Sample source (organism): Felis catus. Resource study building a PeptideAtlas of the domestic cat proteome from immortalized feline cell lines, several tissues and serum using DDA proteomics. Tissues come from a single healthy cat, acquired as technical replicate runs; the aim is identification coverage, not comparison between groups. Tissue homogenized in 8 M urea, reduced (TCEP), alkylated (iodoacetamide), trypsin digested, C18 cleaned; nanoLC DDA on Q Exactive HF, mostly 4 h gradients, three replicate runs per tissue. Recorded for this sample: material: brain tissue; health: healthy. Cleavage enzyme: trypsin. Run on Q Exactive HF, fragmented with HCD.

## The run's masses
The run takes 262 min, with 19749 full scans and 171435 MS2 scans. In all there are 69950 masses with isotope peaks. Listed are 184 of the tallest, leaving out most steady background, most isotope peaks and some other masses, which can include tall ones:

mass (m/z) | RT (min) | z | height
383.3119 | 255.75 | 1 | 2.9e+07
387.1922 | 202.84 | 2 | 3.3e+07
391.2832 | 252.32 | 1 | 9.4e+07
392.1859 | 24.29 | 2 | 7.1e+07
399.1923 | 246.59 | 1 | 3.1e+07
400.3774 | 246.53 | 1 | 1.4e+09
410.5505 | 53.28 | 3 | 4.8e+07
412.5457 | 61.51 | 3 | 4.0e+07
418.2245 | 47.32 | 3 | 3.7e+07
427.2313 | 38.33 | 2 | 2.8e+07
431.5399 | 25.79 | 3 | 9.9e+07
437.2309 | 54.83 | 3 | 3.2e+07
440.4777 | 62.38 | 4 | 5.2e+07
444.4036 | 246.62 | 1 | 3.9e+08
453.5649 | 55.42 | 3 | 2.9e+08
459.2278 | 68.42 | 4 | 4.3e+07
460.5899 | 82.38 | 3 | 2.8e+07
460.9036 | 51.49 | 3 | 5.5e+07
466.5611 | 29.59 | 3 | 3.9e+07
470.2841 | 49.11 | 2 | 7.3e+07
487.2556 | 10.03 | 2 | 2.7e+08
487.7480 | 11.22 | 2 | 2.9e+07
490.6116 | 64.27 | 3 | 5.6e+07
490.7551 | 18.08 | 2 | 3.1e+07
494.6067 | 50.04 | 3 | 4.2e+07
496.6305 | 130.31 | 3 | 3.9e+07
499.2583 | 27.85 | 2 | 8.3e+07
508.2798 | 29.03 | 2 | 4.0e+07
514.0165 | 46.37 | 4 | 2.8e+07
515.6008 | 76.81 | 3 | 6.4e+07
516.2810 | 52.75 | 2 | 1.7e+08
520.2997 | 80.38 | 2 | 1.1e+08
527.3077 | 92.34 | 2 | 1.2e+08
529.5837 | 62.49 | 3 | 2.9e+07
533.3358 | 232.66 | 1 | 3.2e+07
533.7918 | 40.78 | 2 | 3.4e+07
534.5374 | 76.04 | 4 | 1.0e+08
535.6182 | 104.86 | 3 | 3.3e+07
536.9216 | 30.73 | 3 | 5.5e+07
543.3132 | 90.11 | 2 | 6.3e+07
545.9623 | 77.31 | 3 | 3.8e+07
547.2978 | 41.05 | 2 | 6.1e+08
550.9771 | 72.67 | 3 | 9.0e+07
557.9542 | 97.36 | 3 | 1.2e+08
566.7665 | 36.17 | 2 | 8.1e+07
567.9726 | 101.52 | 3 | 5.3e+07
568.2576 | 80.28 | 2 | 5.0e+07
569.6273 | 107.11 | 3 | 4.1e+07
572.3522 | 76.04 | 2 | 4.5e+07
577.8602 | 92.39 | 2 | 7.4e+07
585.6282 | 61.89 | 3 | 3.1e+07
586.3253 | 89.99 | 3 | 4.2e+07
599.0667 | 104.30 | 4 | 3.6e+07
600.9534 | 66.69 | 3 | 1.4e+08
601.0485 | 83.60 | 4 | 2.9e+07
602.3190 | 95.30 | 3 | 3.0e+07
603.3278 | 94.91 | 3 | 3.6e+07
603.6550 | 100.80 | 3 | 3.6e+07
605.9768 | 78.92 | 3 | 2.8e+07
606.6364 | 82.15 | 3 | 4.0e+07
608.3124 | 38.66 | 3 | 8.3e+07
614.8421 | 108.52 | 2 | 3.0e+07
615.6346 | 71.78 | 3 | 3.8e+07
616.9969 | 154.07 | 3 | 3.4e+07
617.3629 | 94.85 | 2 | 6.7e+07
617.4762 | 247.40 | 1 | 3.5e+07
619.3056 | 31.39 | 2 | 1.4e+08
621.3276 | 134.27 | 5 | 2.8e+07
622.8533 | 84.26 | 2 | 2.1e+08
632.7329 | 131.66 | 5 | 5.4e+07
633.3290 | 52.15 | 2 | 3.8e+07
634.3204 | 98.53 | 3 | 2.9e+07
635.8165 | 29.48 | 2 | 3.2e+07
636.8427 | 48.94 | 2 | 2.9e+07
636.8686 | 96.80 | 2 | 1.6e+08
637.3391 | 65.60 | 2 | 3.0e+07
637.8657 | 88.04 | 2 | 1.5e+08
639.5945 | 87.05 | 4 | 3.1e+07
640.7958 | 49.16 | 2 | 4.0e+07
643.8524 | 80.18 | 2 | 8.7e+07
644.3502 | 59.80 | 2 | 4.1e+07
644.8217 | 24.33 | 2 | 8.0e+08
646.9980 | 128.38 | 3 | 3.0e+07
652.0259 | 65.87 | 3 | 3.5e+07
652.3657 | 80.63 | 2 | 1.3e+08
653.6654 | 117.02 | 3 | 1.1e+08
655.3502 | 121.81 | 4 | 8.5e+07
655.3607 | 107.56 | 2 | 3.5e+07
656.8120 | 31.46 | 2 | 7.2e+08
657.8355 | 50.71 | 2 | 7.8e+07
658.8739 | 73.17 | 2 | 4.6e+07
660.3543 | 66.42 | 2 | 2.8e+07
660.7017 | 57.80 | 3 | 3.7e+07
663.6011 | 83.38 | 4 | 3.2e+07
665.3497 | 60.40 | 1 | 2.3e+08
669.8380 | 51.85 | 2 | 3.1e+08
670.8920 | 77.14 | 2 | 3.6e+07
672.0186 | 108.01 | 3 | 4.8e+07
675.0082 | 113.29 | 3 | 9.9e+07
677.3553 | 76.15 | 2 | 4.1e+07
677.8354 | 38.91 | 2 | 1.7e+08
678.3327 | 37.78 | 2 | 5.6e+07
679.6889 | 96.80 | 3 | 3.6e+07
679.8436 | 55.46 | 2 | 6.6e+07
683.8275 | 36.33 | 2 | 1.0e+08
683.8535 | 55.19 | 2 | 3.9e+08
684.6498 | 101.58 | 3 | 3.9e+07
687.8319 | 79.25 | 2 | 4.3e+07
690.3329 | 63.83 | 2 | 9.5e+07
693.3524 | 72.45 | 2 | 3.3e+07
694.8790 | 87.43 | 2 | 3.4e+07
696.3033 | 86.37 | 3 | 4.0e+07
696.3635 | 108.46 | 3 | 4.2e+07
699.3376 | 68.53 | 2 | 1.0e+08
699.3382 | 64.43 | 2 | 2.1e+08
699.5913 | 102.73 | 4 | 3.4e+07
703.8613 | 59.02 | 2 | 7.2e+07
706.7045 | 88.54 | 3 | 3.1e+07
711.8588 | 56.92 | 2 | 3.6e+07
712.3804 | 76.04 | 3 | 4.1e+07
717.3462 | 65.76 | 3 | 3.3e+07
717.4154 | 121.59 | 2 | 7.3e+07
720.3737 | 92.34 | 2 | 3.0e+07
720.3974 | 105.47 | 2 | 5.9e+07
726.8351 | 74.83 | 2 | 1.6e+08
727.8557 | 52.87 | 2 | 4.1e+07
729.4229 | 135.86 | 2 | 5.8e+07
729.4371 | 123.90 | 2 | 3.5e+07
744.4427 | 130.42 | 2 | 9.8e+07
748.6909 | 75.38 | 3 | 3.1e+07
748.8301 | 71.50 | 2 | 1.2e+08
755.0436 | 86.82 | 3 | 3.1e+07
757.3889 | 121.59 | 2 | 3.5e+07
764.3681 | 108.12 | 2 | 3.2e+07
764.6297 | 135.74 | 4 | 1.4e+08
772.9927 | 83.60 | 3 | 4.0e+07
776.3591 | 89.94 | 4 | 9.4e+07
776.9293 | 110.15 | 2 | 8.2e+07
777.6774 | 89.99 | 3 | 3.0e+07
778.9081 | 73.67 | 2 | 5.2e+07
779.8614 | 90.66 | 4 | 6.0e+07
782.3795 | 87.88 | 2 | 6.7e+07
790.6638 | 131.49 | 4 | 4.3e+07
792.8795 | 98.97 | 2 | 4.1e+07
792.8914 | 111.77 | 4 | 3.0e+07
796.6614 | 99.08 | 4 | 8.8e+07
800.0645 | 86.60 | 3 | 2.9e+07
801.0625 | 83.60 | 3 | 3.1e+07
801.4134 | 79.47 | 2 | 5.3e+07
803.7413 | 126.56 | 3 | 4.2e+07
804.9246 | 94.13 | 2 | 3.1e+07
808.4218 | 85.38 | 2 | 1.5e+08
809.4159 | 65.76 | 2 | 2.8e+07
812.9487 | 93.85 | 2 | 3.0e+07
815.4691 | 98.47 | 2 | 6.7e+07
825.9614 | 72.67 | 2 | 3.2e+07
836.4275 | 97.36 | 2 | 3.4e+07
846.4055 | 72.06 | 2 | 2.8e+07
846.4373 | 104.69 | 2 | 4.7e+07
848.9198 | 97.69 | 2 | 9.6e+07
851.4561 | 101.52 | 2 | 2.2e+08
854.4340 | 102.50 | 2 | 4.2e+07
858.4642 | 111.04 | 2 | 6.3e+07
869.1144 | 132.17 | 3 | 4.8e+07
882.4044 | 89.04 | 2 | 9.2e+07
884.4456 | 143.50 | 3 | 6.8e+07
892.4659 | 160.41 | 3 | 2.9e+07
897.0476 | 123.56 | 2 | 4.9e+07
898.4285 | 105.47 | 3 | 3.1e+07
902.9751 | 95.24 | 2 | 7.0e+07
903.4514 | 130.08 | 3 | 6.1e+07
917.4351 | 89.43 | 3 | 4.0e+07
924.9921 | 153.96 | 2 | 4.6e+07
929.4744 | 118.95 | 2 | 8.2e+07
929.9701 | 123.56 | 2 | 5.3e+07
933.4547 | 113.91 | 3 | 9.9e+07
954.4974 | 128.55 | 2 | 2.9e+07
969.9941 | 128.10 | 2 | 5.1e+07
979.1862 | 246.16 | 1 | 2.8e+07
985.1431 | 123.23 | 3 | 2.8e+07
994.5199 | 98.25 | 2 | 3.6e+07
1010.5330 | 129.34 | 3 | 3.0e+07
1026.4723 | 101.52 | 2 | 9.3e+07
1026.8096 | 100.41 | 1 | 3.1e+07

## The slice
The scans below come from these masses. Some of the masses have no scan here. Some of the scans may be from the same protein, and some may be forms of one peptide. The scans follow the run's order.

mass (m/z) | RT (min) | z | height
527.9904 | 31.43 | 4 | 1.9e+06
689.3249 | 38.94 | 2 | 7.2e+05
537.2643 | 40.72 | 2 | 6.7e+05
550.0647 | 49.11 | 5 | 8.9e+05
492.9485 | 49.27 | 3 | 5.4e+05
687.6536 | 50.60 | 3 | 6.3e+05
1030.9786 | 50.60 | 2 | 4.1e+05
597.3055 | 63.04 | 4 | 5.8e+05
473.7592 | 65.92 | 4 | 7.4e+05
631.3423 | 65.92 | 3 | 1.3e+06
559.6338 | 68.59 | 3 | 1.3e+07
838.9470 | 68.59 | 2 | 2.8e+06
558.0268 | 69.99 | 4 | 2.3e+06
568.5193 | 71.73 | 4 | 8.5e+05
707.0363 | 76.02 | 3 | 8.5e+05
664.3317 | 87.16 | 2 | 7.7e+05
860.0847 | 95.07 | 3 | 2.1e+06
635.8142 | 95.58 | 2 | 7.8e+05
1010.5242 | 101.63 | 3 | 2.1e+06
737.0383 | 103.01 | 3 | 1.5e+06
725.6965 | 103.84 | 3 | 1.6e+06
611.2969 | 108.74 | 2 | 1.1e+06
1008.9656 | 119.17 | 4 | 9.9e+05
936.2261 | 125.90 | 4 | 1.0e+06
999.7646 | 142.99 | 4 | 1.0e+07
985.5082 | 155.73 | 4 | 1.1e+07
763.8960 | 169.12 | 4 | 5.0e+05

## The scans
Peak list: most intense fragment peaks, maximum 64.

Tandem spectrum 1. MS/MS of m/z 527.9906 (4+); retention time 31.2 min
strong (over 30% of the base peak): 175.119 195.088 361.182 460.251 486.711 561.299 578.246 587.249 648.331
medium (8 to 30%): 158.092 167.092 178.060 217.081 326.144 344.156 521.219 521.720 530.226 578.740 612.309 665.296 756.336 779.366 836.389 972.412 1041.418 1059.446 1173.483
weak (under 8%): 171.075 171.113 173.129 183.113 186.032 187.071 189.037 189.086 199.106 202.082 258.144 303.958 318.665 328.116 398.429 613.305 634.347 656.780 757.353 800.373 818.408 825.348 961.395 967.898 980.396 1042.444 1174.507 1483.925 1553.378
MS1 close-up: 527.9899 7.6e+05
Ranking:
  GHFREESESNVGMSTVGER as its M+1 isotope | 99%
From: Secretogranin-1 (CHGB, A0ABI7X7Z4)
Peak identities: 158.092 is y1-NH3 | 167.092 is a2 | 171.075 is internal-ST-H2O | 175.119 is y1 | 187.071 is internal-GE | 189.086 is internal-ST | 195.088 is b2 | 202.082 is internal-SN | 217.081 is internal-ES | 258.144 is internal-TVG | 344.156 is y3-NH3 | 361.182 is y3 | 460.251 is y4 | 486.711 is b8++ | 521.219 is b9-H2O++ | 521.720 is b9-H2O++ iso1 | 530.226 is b9++ | 561.299 is y5 | 578.246 is b10-H2O++ | 578.740 is b10-NH3++ | 587.249 is b10++ | 648.331 is y6 | 656.780 is b12-NH3++ | 665.296 is b12++ | 756.336 is b6 | 779.366 is y7 | 836.389 is y8 | 972.412 is b8 | 1059.446 is b9 | 1173.483 is b10

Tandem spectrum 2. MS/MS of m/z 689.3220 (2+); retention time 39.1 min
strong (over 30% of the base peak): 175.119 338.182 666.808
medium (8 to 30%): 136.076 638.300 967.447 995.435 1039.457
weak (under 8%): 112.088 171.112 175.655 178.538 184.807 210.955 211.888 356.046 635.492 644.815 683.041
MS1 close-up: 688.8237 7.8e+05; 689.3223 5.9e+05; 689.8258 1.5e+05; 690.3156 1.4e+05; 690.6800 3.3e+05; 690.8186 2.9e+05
Ranking:
  TMMEDFRKYR as its M+1 isotope | 40%
  something else | 60%
From: Eukaryotic translation initiation factor 3 subunit B (EIF3B, A0ABI7W587), if the peptide is right
Peak identities: 112.088 is immonium R-NH3 | 136.076 is immonium Y | 175.119 is y1 | 338.182 is y2 | 638.300 is y9++ | 1039.457 is b8

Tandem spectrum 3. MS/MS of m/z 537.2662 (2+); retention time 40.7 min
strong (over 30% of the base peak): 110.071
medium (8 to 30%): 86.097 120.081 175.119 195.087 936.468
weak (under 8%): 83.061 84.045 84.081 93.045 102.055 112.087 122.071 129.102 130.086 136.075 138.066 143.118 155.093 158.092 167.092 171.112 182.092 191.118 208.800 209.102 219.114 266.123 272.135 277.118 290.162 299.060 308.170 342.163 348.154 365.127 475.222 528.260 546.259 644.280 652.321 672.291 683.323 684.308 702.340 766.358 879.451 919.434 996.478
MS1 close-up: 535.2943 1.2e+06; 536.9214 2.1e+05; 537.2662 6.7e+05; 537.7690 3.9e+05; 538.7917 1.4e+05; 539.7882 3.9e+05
Ranking:
  HGINCFINR | 99%
From: T-complex protein 1 subunit beta (CCT2, A0ABI7WXP9)
Peak identities: 86.097 is immonium L/I | 110.071 is immonium H | 112.087 is immonium R-NH3 | 120.081 is immonium F | 143.118 is internal-GI-CO | 158.092 is y1-NH3 | 167.092 is a2 | 171.112 is internal-GI | 175.119 is y1 | 195.087 is b2 | 272.135 is y2-NH3 | 290.162 is b3-H2O | 308.170 is b3 | 365.127 is internal-NCF | 528.260 is precursor-H2O++ | 652.321 is y5 | 672.291 is b6 | 766.358 is y6 | 879.451 is y7 | 919.434 is y8-NH3 | 936.468 is y8

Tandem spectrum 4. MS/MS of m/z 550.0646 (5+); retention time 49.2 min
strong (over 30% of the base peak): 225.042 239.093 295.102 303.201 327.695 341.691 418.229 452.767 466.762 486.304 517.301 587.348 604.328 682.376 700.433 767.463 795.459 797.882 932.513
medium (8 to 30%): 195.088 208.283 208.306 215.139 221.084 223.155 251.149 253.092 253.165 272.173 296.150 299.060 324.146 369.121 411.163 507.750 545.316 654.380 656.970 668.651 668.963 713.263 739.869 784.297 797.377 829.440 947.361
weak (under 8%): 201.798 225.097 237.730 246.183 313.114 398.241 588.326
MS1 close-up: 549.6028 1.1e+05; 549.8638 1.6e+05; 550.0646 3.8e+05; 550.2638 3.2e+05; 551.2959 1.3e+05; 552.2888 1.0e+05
Ranking:
  LRQFHLHWGTSDDHGSEHSVDGVK as its M+2 isotope | 99%
From: Carbonic anhydrase (CA3, A0ABI7XYG0)
Peak identities: 195.088 is internal-HG | 223.155 is internal-HL-CO | 225.097 is internal-HS | 246.183 is y2 | 251.149 is internal-HL | 253.092 is internal-DH | 253.165 is b2-NH3 | 296.150 is internal-HW-CO | 303.201 is y3 | 324.146 is internal-HW | 341.691 is b5++ | 398.241 is b6++ | 411.163 is internal-HGSE | 418.229 is y4 | 466.762 is b7++ | 507.750 is y10++ | 517.301 is y5 | 545.316 is b4 | 604.328 is y6 | 654.380 is a5 | 668.651 is b17+++ | 682.376 is b5 | 739.869 is b12++ | 767.463 is a6 | 795.459 is b6 | 797.377 is b13++ | 797.882 is b13++ iso1 | 932.513 is b7

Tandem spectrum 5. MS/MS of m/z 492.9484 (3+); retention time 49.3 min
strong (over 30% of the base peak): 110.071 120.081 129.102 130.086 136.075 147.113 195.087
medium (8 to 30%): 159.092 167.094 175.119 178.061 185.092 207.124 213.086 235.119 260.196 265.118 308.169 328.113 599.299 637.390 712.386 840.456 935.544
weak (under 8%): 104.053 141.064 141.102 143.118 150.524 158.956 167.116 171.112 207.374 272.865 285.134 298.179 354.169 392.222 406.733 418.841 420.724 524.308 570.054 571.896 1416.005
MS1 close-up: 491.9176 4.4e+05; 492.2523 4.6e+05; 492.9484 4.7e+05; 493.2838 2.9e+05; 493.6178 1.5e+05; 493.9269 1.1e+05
Ranking:
  IGHPHGLQITYLK | 99%
From: ArfGAP with dual PH domains 1 (ADAP1, A0ABI7W9W0)
Peak identities: 110.071 is immonium H | 129.102 is y1-H2O | 130.086 is y1-NH3 | 136.075 is immonium Y | 143.118 is a2 | 147.113 is y1 | 167.094 is internal-GH-CO | 171.112 is b2 | 195.087 is internal-GH | 207.124 is internal-HP-CO | 235.119 is internal-HP | 260.196 is y2 | 265.118 is internal-TY | 308.169 is b3 | 420.724 is b8++ | 524.308 is y4 | 599.299 is b6 | 637.390 is y5 | 712.386 is b7 | 840.456 is b8 | 935.544 is y8

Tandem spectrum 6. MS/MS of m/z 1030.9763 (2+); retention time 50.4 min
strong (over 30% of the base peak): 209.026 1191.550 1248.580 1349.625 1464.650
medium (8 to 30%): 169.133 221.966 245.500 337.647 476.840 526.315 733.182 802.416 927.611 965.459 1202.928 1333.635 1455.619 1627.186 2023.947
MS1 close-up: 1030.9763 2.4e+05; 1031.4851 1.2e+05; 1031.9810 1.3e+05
Ranking:
  QASGGPVDTGPEYQQELER | 90%
From: ATP synthase peripheral stalk subunit F6, mitochondrial (ATP5PF, A0ABI7YEX0)
Peak identities: 965.459 is y7 | 1191.550 is y9 | 1248.580 is y10 | 1349.625 is y11 | 1464.650 is y12

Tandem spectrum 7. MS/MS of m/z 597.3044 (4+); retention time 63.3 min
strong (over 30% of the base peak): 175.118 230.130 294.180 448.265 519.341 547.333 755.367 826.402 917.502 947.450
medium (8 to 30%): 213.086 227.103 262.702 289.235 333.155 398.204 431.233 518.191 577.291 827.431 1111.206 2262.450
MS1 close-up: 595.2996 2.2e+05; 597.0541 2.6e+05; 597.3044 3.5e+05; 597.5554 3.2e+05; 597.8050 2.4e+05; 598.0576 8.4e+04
Ranking:
  RYKVPDGKPENQFAFNAEFK as its M+1 isotope | 75%
  RYKVPDGKPEN[Deamidated]QFAFNAEFK | 10%
  something else | 15%
From: inorganic diphosphatase (PPA1, A0ABI7YW96)
Peak identities, taking the likeliest candidate: 213.086 is internal-PD | 227.103 is internal-PE | 294.180 is y2 | 333.155 is internal-AFN | 398.204 is internal-PDGK | 431.233 is b3-NH3 | 448.265 is b3 | 519.341 is a4 | 547.333 is b4 | 755.367 is y6 | 826.402 is y7

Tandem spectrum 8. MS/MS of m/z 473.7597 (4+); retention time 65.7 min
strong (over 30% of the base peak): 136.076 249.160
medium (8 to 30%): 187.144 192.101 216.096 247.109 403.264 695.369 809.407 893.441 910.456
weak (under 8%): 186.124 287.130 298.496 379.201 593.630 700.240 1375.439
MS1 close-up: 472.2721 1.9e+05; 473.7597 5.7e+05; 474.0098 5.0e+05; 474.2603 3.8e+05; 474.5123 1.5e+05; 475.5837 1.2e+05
Ranking:
  SKYITLIYTNYEAGKK | 90%
From: glutathione transferase (GSTP1, A0ABI7Z468)
Peak identities: 136.076 is immonium Y | 186.124 is internal-GK | 216.096 is internal-TN | 379.201 is b3 | 403.264 is y4 | 695.369 is y6 | 809.407 is y7 | 893.441 is y8-NH3 | 910.456 is y8

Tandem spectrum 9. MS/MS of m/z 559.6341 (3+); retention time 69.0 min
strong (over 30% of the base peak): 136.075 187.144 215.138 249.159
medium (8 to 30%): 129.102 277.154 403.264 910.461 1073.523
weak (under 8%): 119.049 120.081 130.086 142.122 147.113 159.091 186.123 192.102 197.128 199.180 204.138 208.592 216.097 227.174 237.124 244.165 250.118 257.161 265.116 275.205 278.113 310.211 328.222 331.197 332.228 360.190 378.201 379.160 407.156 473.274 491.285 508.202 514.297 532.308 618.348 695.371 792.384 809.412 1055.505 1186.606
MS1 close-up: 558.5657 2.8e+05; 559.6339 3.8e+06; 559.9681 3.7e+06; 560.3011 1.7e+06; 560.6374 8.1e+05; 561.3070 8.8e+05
Compared with scan 8, this peptide measures about 215.13 Da lighter. The peaks in common include that scan's y4, y6, y7 and y8.
Ranking:
  YITLIYTNYEAGKK | 99%
From: glutathione transferase (GSTP1, A0ABI7Z468)
Peak identities: 129.102 is y1-H2O | 130.086 is y1-NH3 | 136.075 is immonium Y | 147.113 is y1 | 186.123 is internal-GK | 187.144 is internal-IT-CO | 197.128 is internal-IT-H2O | 199.180 is internal-LI-CO | 215.138 is internal-IT | 216.097 is internal-TN | 227.174 is internal-LI | 237.124 is internal-YT-CO | 249.159 is a2 | 250.118 is internal-NY-CO | 257.161 is internal-AGK | 265.116 is internal-YT | 275.205 is y2 | 277.154 is b2 | 278.113 is internal-NY | 310.211 is internal-ITL-H2O | 328.222 is internal-ITL | 332.228 is y3 | 360.190 is b3-H2O | 378.201 is b3 | 379.160 is internal-YTN | 403.264 is y4 | 407.156 is internal-NYE | 473.274 is b4-H2O | 491.285 is b4 | 508.202 is internal-TNYE | 514.297 is y5-H2O | 532.308 is y5 | 695.371 is y6 | 792.384 is y7-NH3 | 809.412 is y7 | 910.461 is y8 | 1055.505 is y9-H2O | 1073.523 is y9 | 1186.606 is y10

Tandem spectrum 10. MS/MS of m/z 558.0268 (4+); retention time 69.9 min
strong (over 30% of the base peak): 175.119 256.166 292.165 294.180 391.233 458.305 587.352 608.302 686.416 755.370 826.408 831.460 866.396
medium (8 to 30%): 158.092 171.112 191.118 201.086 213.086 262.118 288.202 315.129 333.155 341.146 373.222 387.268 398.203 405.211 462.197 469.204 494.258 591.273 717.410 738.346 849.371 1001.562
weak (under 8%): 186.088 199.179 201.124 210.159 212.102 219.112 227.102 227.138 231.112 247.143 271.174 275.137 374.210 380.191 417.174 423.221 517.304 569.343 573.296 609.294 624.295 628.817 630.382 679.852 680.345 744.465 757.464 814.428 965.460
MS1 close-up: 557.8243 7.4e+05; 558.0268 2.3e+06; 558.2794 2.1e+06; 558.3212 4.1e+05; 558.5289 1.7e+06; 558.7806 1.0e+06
Ranking:
  YKVPDGKPENQFAFNAEFK | 99%
From: inorganic diphosphatase (PPA1, A0ABI7YW96)
Peak identities: 158.092 is internal-NA-CO | 186.088 is internal-NA | 191.118 is internal-FA-CO | 201.086 is internal-AE | 213.086 is internal-PD | 219.112 is internal-FA | 227.102 is internal-PE | 262.118 is internal-FN | 275.137 is b2-NH3 | 292.165 is b2 | 294.180 is y2 | 315.129 is internal-NAE | 333.155 is internal-AFN | 341.146 is internal-PEN | 373.222 is b3-H2O | 374.210 is b3-NH3 | 391.233 is b3 | 398.203 is internal-PDGK | 405.211 is y3-H2O | 423.221 is y3 | 462.197 is internal-FNAE | 469.204 is internal-PENQ | 494.258 is y4 | 591.273 is y5-NH3 | 608.302 is y5 | 624.295 is internal-PDGKPE | 628.817 is b11++ | 738.346 is y6-NH3 | 755.370 is y6 | 826.408 is y7

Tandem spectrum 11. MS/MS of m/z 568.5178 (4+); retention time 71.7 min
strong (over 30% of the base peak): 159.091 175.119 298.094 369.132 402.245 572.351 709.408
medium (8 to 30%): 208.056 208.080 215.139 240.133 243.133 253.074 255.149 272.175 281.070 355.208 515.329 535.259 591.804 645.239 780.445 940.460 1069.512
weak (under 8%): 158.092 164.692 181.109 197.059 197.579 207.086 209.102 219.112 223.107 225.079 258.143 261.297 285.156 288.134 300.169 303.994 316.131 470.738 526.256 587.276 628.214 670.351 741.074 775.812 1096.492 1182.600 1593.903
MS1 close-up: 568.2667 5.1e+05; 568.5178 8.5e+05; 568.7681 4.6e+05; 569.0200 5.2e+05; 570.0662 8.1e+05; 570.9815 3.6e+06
Ranking:
  C[Carbamidomethyl]HAFEKEWIEC[Carbamidomethyl]AHGIGGIR as its M+1 isotope | 99%
From: NADH dehydrogenase [ubiquinone] iron-sulfur protein 5 (NDUFS5, A0ABI8AEE7)
Peak identities: 158.092 is y1-NH3 | 159.091 is immonium W | 175.119 is y1 | 181.109 is internal-HA-CO | 209.102 is internal-HA | 215.139 is internal-IE-CO | 219.112 is internal-AF | 240.133 is internal-EK-H2O | 243.133 is internal-IE | 258.143 is internal-EK | 272.175 is internal-WI-CO | 285.156 is internal-GIGG | 288.134 is internal-EW-CO | 298.094 is b2 | 300.169 is internal-WI | 316.131 is internal-EW | 355.208 is y7++ | 369.132 is b3 | 402.245 is y4 | 470.738 is y9++ | 515.329 is y5 | 526.256 is y10-H2O++ | 535.259 is y10++ | 572.351 is y6 | 591.804 is y11++ | 645.239 is b5 | 709.408 is y7 | 780.445 is y8 | 1069.512 is y10 | 1182.600 is y11

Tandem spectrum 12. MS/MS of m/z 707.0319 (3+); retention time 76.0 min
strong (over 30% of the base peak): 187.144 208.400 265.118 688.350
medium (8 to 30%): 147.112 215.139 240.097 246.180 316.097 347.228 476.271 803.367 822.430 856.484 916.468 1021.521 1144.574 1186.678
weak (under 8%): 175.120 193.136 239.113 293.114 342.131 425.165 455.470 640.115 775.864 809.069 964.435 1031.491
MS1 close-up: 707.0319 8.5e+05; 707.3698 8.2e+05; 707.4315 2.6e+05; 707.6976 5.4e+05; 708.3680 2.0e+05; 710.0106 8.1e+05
Ranking:
  TLQQQTFKIDIDPDETVK | 99%
From: UV excision repair protein RAD23 (RAD23B, A0ABI7WU66)
Peak identities: 147.112 is y1 | 187.144 is a2 | 215.139 is b2 | 246.180 is y2 | 342.131 is internal-PDE | 347.228 is y3 | 476.271 is y4 | 688.350 is y6 | 803.367 is y7 | 916.468 is y8 | 1031.491 is y9 | 1144.574 is y10

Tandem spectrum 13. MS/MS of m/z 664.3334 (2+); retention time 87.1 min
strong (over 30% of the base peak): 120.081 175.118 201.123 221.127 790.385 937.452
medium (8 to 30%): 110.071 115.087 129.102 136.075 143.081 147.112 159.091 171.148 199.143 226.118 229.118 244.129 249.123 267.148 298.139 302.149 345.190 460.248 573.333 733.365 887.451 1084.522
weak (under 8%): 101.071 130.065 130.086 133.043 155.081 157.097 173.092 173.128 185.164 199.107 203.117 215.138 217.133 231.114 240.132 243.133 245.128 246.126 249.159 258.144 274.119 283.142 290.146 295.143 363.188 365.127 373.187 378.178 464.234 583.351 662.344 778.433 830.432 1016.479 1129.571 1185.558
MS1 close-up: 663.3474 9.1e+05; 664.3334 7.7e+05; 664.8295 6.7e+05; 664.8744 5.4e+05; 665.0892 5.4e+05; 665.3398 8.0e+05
Ranking:
  AATFFGC[Carbamidomethyl]IGIDR | 99%
From: Adenosine kinase (ADK, A0ABI8A0C3)
Peak identities: 115.087 is a2 | 120.081 is immonium F | 133.043 is immonium C(cam) | 143.081 is b2 | 155.081 is internal-AT-H2O | 173.092 is internal-AT | 175.118 is y1 | 201.123 is internal-ID-CO | 221.127 is internal-TF-CO | 226.118 is b3-H2O | 229.118 is internal-ID | 231.114 is internal-TF-H2O | 244.129 is b3 | 246.126 is internal-C[Carbamidomethyl]I-CO | 249.123 is internal-TF | 267.148 is internal-FF-CO | 274.119 is internal-C[Carbamidomethyl]I | 290.146 is y2 | 295.143 is internal-FF | 365.127 is internal-FGC[Carbamidomethyl] | 373.187 is b4-H2O | 460.248 is y4 | 573.333 is y5 | 733.365 is y6 | 790.385 is y7 | 937.452 is y8 | 1084.522 is y9 | 1185.558 is y10

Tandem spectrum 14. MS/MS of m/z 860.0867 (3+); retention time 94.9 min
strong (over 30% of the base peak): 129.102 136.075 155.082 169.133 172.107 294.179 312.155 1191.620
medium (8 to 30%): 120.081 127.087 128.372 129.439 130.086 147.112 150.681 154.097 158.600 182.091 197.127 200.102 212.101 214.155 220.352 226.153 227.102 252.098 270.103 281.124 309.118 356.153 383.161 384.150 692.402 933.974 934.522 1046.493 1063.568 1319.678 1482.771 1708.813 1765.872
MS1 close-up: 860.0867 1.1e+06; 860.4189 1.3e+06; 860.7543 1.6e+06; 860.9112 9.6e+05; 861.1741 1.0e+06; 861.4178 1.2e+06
Relative to scan 6, the neutral mass is about 517.30 Da heavier. Moved by the same mass: that scan's y7 to 1482.771 (y11 here), y9 to 1708.813 (y13 here), y10 to 1765.872 (y14 here).
Ranking:
  QASGGPVDTGPEYQQELERELFK | 99%
From: ATP synthase peripheral stalk subunit F6, mitochondrial (ATP5PF, A0ABI7YEX0)
Peak identities: 120.081 is immonium F | 127.087 is internal-GP-CO | 129.102 is y1-H2O | 130.086 is y1-NH3 | 136.075 is immonium Y | 147.112 is y1 | 155.082 is internal-GP | 169.133 is internal-PV-CO | 172.107 is a2 | 182.091 is b2-H2O | 197.127 is internal-PV | 200.102 is b2 | 212.101 is internal-GGP | 227.102 is internal-PE | 270.103 is b3-NH3 | 294.179 is y2 | 312.155 is internal-PVD | 383.161 is b5-H2O | 384.150 is b5-NH3 | 692.402 is y5 | 933.974 is y15++ | 934.522 is y7 | 1063.568 is y8 | 1191.620 is y9 | 1319.678 is y10 | 1482.771 is y11 | 1708.813 is y13 | 1765.872 is y14

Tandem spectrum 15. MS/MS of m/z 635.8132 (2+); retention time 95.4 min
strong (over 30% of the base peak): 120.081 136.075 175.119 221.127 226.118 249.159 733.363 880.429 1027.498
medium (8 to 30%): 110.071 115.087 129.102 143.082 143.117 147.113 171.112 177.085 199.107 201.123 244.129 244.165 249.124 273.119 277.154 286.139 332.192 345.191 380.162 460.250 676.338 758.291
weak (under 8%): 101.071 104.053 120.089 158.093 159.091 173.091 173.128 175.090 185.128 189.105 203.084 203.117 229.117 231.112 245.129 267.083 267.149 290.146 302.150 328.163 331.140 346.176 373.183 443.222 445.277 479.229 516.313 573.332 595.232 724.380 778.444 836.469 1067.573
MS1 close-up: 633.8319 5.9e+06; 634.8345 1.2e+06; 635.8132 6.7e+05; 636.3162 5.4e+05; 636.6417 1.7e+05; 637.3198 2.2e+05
Relative to scan 13, the neutral mass is about 57.04 Da lighter. The peaks in common include scan 13's b2, b3, y1, y2, y4 and y5. Shifted by that mass: that scan's y6 to 676.338, y8 to 880.429, y9 to 1027.498.
Ranking:
  AATFFGCIGIDR | 99%
From: Adenosine kinase (ADK, A0ABI8A0C3)
Peak identities: 115.087 is a2 | 120.081 is immonium F | 143.082 is b2 | 143.117 is internal-IG-CO | 158.093 is y1-NH3 | 171.112 is internal-IG | 173.091 is internal-AT | 175.119 is y1 | 201.123 is internal-ID-CO | 221.127 is internal-TF-CO | 226.118 is b3-H2O | 229.117 is internal-ID | 231.112 is internal-TF-H2O | 244.129 is b3 | 249.124 is internal-TF | 273.119 is y2-NH3 | 286.139 is internal-GID | 290.146 is y2 | 331.140 is internal-GCIG | 373.183 is b4-H2O | 443.222 is y4-NH3 | 460.250 is y4 | 573.332 is y5 | 676.338 is y6 | 733.363 is y7 | 880.429 is y8 | 1027.498 is y9

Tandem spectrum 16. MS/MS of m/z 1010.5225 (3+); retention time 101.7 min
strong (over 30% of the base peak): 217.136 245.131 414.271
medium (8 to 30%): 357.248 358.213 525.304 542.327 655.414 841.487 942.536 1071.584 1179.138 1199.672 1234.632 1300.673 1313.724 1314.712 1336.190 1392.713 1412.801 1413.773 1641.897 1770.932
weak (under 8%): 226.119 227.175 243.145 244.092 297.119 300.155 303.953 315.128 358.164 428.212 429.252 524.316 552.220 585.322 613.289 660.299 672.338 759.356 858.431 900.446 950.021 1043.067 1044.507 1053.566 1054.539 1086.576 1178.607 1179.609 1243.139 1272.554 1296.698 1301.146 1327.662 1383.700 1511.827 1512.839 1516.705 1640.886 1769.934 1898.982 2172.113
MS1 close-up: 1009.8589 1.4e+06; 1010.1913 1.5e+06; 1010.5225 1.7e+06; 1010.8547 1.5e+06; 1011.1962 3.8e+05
Ranking:
  MLLADQGQSW[Oxidation]NEEVVNKETWLQGPLK | 90%
From: glutathione transferase (GSTP1, A0ABI7Z468)
Peak identities: 217.136 is a2 | 227.175 is internal-LL | 243.145 is internal-NK | 244.092 is internal-DQ | 245.131 is b2 | 300.155 is internal-LAD | 315.128 is internal-ADQ | 357.248 is y3 | 358.213 is b3 | 414.271 is y4 | 428.212 is internal-LADQ | 429.252 is b4 | 525.304 is y5-NH3 | 542.327 is y5 | 655.414 is y6 | 672.338 is b6 | 841.487 is y7 | 942.536 is y8 | 1053.566 is y9-H2O | 1054.539 is y9-NH3 | 1071.584 is y9 | 1179.609 is y20++ | 1199.672 is y10 | 1234.632 is y21-H2O++ | 1296.698 is y11-NH3 | 1301.146 is y22++ | 1313.724 is y11 | 1327.662 is y23-H2O++ | 1412.801 is y12 | 1640.886 is y14 | 1769.934 is y15 | 1770.932 is y15 iso1

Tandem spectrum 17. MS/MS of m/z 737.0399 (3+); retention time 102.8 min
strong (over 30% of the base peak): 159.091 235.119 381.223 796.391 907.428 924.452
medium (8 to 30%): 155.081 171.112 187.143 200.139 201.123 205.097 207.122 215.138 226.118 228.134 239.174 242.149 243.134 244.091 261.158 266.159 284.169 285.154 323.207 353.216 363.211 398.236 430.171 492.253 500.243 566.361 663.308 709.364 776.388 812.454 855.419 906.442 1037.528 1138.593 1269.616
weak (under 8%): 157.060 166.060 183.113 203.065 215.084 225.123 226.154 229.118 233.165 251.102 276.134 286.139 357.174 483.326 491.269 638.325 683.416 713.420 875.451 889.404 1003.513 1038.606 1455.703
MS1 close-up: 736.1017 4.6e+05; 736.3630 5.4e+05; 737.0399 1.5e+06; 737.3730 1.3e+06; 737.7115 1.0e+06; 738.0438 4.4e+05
Ranking:
  LGLNLDQWMTIQSAEQPHK | 99%
From: NADH dehydrogenase [ubiquinone] iron-sulfur protein 5 (NDUFS5, A0ABI8AEE7)
Peak identities: 159.091 is immonium W | 171.112 is b2 | 187.143 is internal-TI-CO | 200.139 is internal-LN-CO | 201.123 is internal-LD-CO | 207.122 is internal-PH-CO | 215.138 is internal-TI | 226.118 is internal-QP | 228.134 is internal-LN | 229.118 is internal-LD | 235.119 is internal-PH | 242.149 is internal-IQ | 244.091 is internal-DQ | 266.159 is y2-H2O | 284.169 is y2 | 285.154 is internal-GLN | 357.174 is internal-LDQ | 363.211 is y3-H2O | 381.223 is y3 | 398.236 is b4 | 430.171 is internal-DQW | 491.269 is y4-H2O | 492.253 is y4-NH3 | 638.325 is y5 | 709.364 is y6 | 796.391 is y7 | 906.442 is y15++ | 907.428 is y8-NH3 | 924.452 is y8 | 1037.528 is y9 | 1138.593 is y10 | 1269.616 is y11 | 1455.703 is y12

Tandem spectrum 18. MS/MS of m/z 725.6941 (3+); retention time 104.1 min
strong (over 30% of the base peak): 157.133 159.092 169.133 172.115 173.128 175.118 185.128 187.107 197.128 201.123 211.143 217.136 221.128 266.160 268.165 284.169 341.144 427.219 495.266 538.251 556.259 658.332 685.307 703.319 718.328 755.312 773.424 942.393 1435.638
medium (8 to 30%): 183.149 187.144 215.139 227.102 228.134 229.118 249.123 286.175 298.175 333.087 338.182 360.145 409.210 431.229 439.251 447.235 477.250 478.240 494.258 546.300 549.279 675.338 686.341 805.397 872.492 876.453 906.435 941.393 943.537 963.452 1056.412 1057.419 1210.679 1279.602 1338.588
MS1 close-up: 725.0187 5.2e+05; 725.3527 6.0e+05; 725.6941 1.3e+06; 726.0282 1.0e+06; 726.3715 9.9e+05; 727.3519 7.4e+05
Ranking:
  [Delta:H(2)C(2)]-LGTEEFPLIDQTFYPNHK | 90%
From: Synapsin-1 (SYN1, A0ABI7VZJ9)
Peak identities: 169.133 is a2 | 197.128 is b2 | 266.160 is y2-H2O | 284.169 is y2 | 298.175 is b3 | 409.210 is b4-H2O | 427.219 is b4 | 439.251 is internal-PLID | 478.240 is y4-NH3 | 495.266 is y4 | 538.251 is b5-H2O | 556.259 is b5 | 658.332 is y5 | 675.338 is a6 | 685.307 is b6-H2O | 703.319 is b6 | 805.397 is y6 | 906.435 is y7

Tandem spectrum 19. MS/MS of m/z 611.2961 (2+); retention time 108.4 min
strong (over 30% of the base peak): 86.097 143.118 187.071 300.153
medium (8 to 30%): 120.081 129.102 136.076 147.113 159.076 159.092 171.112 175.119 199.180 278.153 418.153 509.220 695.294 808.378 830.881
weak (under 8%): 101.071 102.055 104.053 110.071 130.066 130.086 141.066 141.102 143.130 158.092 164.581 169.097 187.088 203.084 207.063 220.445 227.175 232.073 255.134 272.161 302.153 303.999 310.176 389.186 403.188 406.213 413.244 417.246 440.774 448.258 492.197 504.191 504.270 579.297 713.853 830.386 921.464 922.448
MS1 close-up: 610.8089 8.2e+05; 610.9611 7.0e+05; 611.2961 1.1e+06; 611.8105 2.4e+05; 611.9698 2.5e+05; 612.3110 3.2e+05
Ranking:
  GIEDDLMGLMK | 99%
From: Serine/threonine-protein phosphatase CPPED1 (CPPED1, A0ABI7WIN5)
Peak identities: 86.097 is immonium L/I | 102.055 is immonium E | 104.053 is immonium M | 129.102 is y1-H2O | 130.086 is y1-NH3 | 143.118 is a2 | 147.113 is y1 | 171.112 is b2 | 272.161 is a3 | 278.153 is y2 | 300.153 is b3 | 302.153 is internal-LMG | 448.258 is y4 | 579.297 is y5

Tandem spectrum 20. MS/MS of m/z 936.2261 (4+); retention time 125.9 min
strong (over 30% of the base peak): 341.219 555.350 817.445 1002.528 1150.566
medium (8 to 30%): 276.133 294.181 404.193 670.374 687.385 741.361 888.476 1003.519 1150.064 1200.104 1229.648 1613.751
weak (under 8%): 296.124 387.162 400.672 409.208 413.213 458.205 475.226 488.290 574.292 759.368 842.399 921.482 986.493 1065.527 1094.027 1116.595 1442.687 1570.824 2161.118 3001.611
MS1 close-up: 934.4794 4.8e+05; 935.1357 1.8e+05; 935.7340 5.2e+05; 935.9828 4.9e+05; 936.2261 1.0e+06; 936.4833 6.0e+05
Ranking: no reliable match

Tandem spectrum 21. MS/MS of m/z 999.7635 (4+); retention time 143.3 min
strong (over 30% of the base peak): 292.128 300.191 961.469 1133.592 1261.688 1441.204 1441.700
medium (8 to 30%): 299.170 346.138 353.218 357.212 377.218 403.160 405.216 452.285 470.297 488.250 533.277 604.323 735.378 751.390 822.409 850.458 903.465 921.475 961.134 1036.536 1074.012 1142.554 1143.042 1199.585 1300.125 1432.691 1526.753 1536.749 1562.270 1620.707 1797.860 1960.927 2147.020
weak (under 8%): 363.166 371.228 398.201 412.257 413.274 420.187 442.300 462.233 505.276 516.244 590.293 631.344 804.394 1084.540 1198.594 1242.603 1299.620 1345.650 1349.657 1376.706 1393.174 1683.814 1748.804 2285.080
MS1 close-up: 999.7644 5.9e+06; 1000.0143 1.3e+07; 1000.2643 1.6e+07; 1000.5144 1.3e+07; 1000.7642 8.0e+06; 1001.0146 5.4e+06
Ranking:
  SLVIGLQYAGIPSVNSLHSVYNFC[Carbamidomethyl]DKPWVFAQMVR | 99%
From: Synapsin-1 (SYN1, A0ABI7VZJ9)
Peak identities: 292.128 is internal-QY | 299.170 is internal-GLQ | 300.191 is b3 | 363.166 is internal-QYA | 398.201 is internal-PSVN | 405.216 is internal-LQY | 412.257 is internal-IGLQ | 413.274 is b4 | 420.187 is internal-QYAG | 442.300 is a5 | 452.285 is b5-H2O | 462.233 is internal-GLQY | 470.297 is b5 | 604.323 is y5 | 631.344 is y10++ | 751.390 is y6 | 850.458 is y7 | 961.134 is y24+++ | 961.469 is y24+++ iso1 | 1036.536 is y8 | 1074.012 is y17++ | 1133.592 is y9 | 1242.603 is y20++ | 1261.688 is y10 | 1299.620 is y21++ | 1300.125 is y21++ iso1 | 1376.706 is y11 | 1432.691 is y24-NH3++ | 1441.204 is y24++ | 1441.700 is y24++ iso1 | 1536.749 is y12 | 1683.814 is y13 | 1797.860 is y14 | 1960.927 is y15 | 2147.020 is y17

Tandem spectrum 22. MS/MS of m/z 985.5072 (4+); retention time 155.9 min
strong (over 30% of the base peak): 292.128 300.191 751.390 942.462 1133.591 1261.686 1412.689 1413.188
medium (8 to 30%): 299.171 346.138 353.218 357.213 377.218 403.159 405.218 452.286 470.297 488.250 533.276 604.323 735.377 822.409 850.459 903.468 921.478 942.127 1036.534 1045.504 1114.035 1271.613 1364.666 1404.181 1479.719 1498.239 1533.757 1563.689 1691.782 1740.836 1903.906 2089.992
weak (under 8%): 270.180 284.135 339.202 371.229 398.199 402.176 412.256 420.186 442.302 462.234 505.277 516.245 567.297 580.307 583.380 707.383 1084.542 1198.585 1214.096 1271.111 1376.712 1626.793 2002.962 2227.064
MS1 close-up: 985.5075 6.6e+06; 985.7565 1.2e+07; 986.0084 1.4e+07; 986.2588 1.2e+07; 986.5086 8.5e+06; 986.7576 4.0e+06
Relative to scan 21, the neutral mass is about 57.03 Da lighter. The peaks in common include scan 21's b5, y5, y6, y7, y8, y9, y10 and y11. Shifted by that mass: that scan's y12 to 1479.719, y13 to 1626.793, y14 to 1740.836, y15 to 1903.906, y17 to 2089.992.
Ranking:
  SLVIGLQYAGIPSVNSLHSVYNFCDKPWVFAQMVR | 98%
From: Synapsin-1 (SYN1, A0ABI7VZJ9)
Peak identities: 270.180 is internal-VIG | 292.128 is internal-QY | 299.171 is internal-GLQ | 300.191 is b3 | 339.202 is internal-AGIP | 398.199 is internal-PSVN | 412.256 is internal-IGLQ | 420.186 is internal-QYAG | 442.302 is a5 | 452.286 is b5-H2O | 462.234 is internal-GLQY | 470.297 is b5 | 567.297 is y9++ | 583.380 is b6 | 604.323 is y5 | 751.390 is y6 | 850.459 is y7 | 942.127 is y24+++ | 942.462 is y24+++ iso1 | 1036.534 is y8 | 1045.504 is y17++ | 1114.035 is y18++ | 1133.591 is y9 | 1214.096 is y20++ | 1261.686 is y10 | 1271.111 is y21++ | 1271.613 is y21++ iso1 | 1376.712 is y11 | 1404.181 is y24-NH3++ | 1412.689 is y24++ | 1413.188 is y24++ iso1 | 1479.719 is y12 | 1626.793 is y13 | 1740.836 is y14 | 1903.906 is y15 | 2002.962 is y16 | 2089.992 is y17 | 2227.064 is y18

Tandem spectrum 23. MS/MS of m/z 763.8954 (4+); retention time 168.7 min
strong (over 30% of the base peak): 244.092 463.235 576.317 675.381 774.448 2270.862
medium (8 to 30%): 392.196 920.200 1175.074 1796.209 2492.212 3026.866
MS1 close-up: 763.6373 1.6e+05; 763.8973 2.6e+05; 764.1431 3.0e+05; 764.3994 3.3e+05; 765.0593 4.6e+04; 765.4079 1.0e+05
Ranking:
  DAGLKKEDITMWEVNEAFSLVVLANMK as its M+1 isotope | 55%
  DAGLKKEDITMWEVN[Deamidated]EAFSLVVLANMK | 5%
  something else | 40%
From: Acetyl-CoA acetyltransferase, mitochondrial (ACAT1, A0ABI7XE45), if the peptide is right
Peak identities, taking the likeliest candidate: 244.092 is b3 | 392.196 is y3 | 463.235 is y4 | 576.317 is y5 | 675.381 is y6 | 774.448 is y7

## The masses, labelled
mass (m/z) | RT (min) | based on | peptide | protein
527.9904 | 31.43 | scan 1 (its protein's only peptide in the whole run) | GHFREESESNVGMSTVGER as its M+1 isotope | CHGB (rests on one peptide)
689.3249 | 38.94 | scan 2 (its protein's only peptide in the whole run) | TMMEDFRKYR as its M+1 isotope (only a guess) | EIF3B, if the peptide is right (rests on one peptide)
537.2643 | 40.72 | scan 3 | HGINCFINR | CCT2
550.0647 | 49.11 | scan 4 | LRQFHLHWGTSDDHGSEHSVDGVK as its M+2 isotope | CA3
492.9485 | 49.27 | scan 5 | IGHPHGLQITYLK | ADAP1
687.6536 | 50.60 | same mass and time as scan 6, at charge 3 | QASGGPVDTGPEYQQELER | ATP5PF
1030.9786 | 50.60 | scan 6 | QASGGPVDTGPEYQQELER | ATP5PF
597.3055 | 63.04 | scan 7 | RYKVPDGKPENQFAFNAEFK as its M+1 isotope (uncertain) | PPA1
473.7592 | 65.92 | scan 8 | SKYITLIYTNYEAGKK | GSTP1
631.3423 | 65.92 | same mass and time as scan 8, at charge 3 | SKYITLIYTNYEAGKK | GSTP1
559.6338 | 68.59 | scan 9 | YITLIYTNYEAGKK | GSTP1
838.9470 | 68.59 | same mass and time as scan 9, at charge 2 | YITLIYTNYEAGKK | GSTP1
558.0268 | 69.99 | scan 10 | YKVPDGKPENQFAFNAEFK | PPA1
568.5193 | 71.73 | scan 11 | C[Carbamidomethyl]HAFEKEWIEC[Carbamidomethyl]AHGIGGIR as its M+1 isotope | NDUFS5
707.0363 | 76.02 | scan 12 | TLQQQTFKIDIDPDETVK | RAD23B
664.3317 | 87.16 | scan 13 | AATFFGC[Carbamidomethyl]IGIDR | ADK
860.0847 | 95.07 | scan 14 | QASGGPVDTGPEYQQELERELFK | ATP5PF
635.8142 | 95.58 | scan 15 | AATFFGCIGIDR | ADK
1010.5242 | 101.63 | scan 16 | MLLADQGQSW[Oxidation]NEEVVNKETWLQGPLK | GSTP1
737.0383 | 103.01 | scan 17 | LGLNLDQWMTIQSAEQPHK | NDUFS5
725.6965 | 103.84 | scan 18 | [Delta:H(2)C(2)]-LGTEEFPLIDQTFYPNHK | SYN1
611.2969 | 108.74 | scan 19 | GIEDDLMGLMK | CPPED1
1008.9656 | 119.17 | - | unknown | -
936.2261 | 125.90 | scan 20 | unknown | -
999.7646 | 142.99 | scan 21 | SLVIGLQYAGIPSVNSLHSVYNFC[Carbamidomethyl]DKPWVFAQMVR | SYN1
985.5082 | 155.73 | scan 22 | SLVIGLQYAGIPSVNSLHSVYNFCDKPWVFAQMVR | SYN1
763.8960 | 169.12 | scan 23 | DAGLKKEDITMWEVNEAFSLVVLANMK as its M+1 isotope (uncertain) | ACAT1, if the peptide is right

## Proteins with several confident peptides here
- Scans 6 and 14: 2 peptides of ATP synthase peripheral stalk subunit F6, mitochondrial (ATP5PF, A0ABI7YEX0). These scans cover residues 68-90 of its 121 residues.
- Scans 7 and 10: 2 peptides of inorganic diphosphatase (PPA1, A0ABI7YW96). These scans cover residues 192-211 of its 289 residues.
- Scans 8, 9 and 16: 3 peptides of glutathione transferase (GSTP1, A0ABI7Z468). These scans cover residues 248-273 and 330-345 of its 438 residues.
- Scans 11 and 17: 2 peptides of NADH dehydrogenase [ubiquinone] iron-sulfur protein 5 (NDUFS5, A0ABI8AEE7). These scans cover residues 82-100 and 105-123 of its 214 residues.
- Scans 18, 21 and 22: 2 peptides of Synapsin-1 (SYN1, A0ABI7VZJ9). These scans cover residues 200-234 and 239-256 of its 706 residues.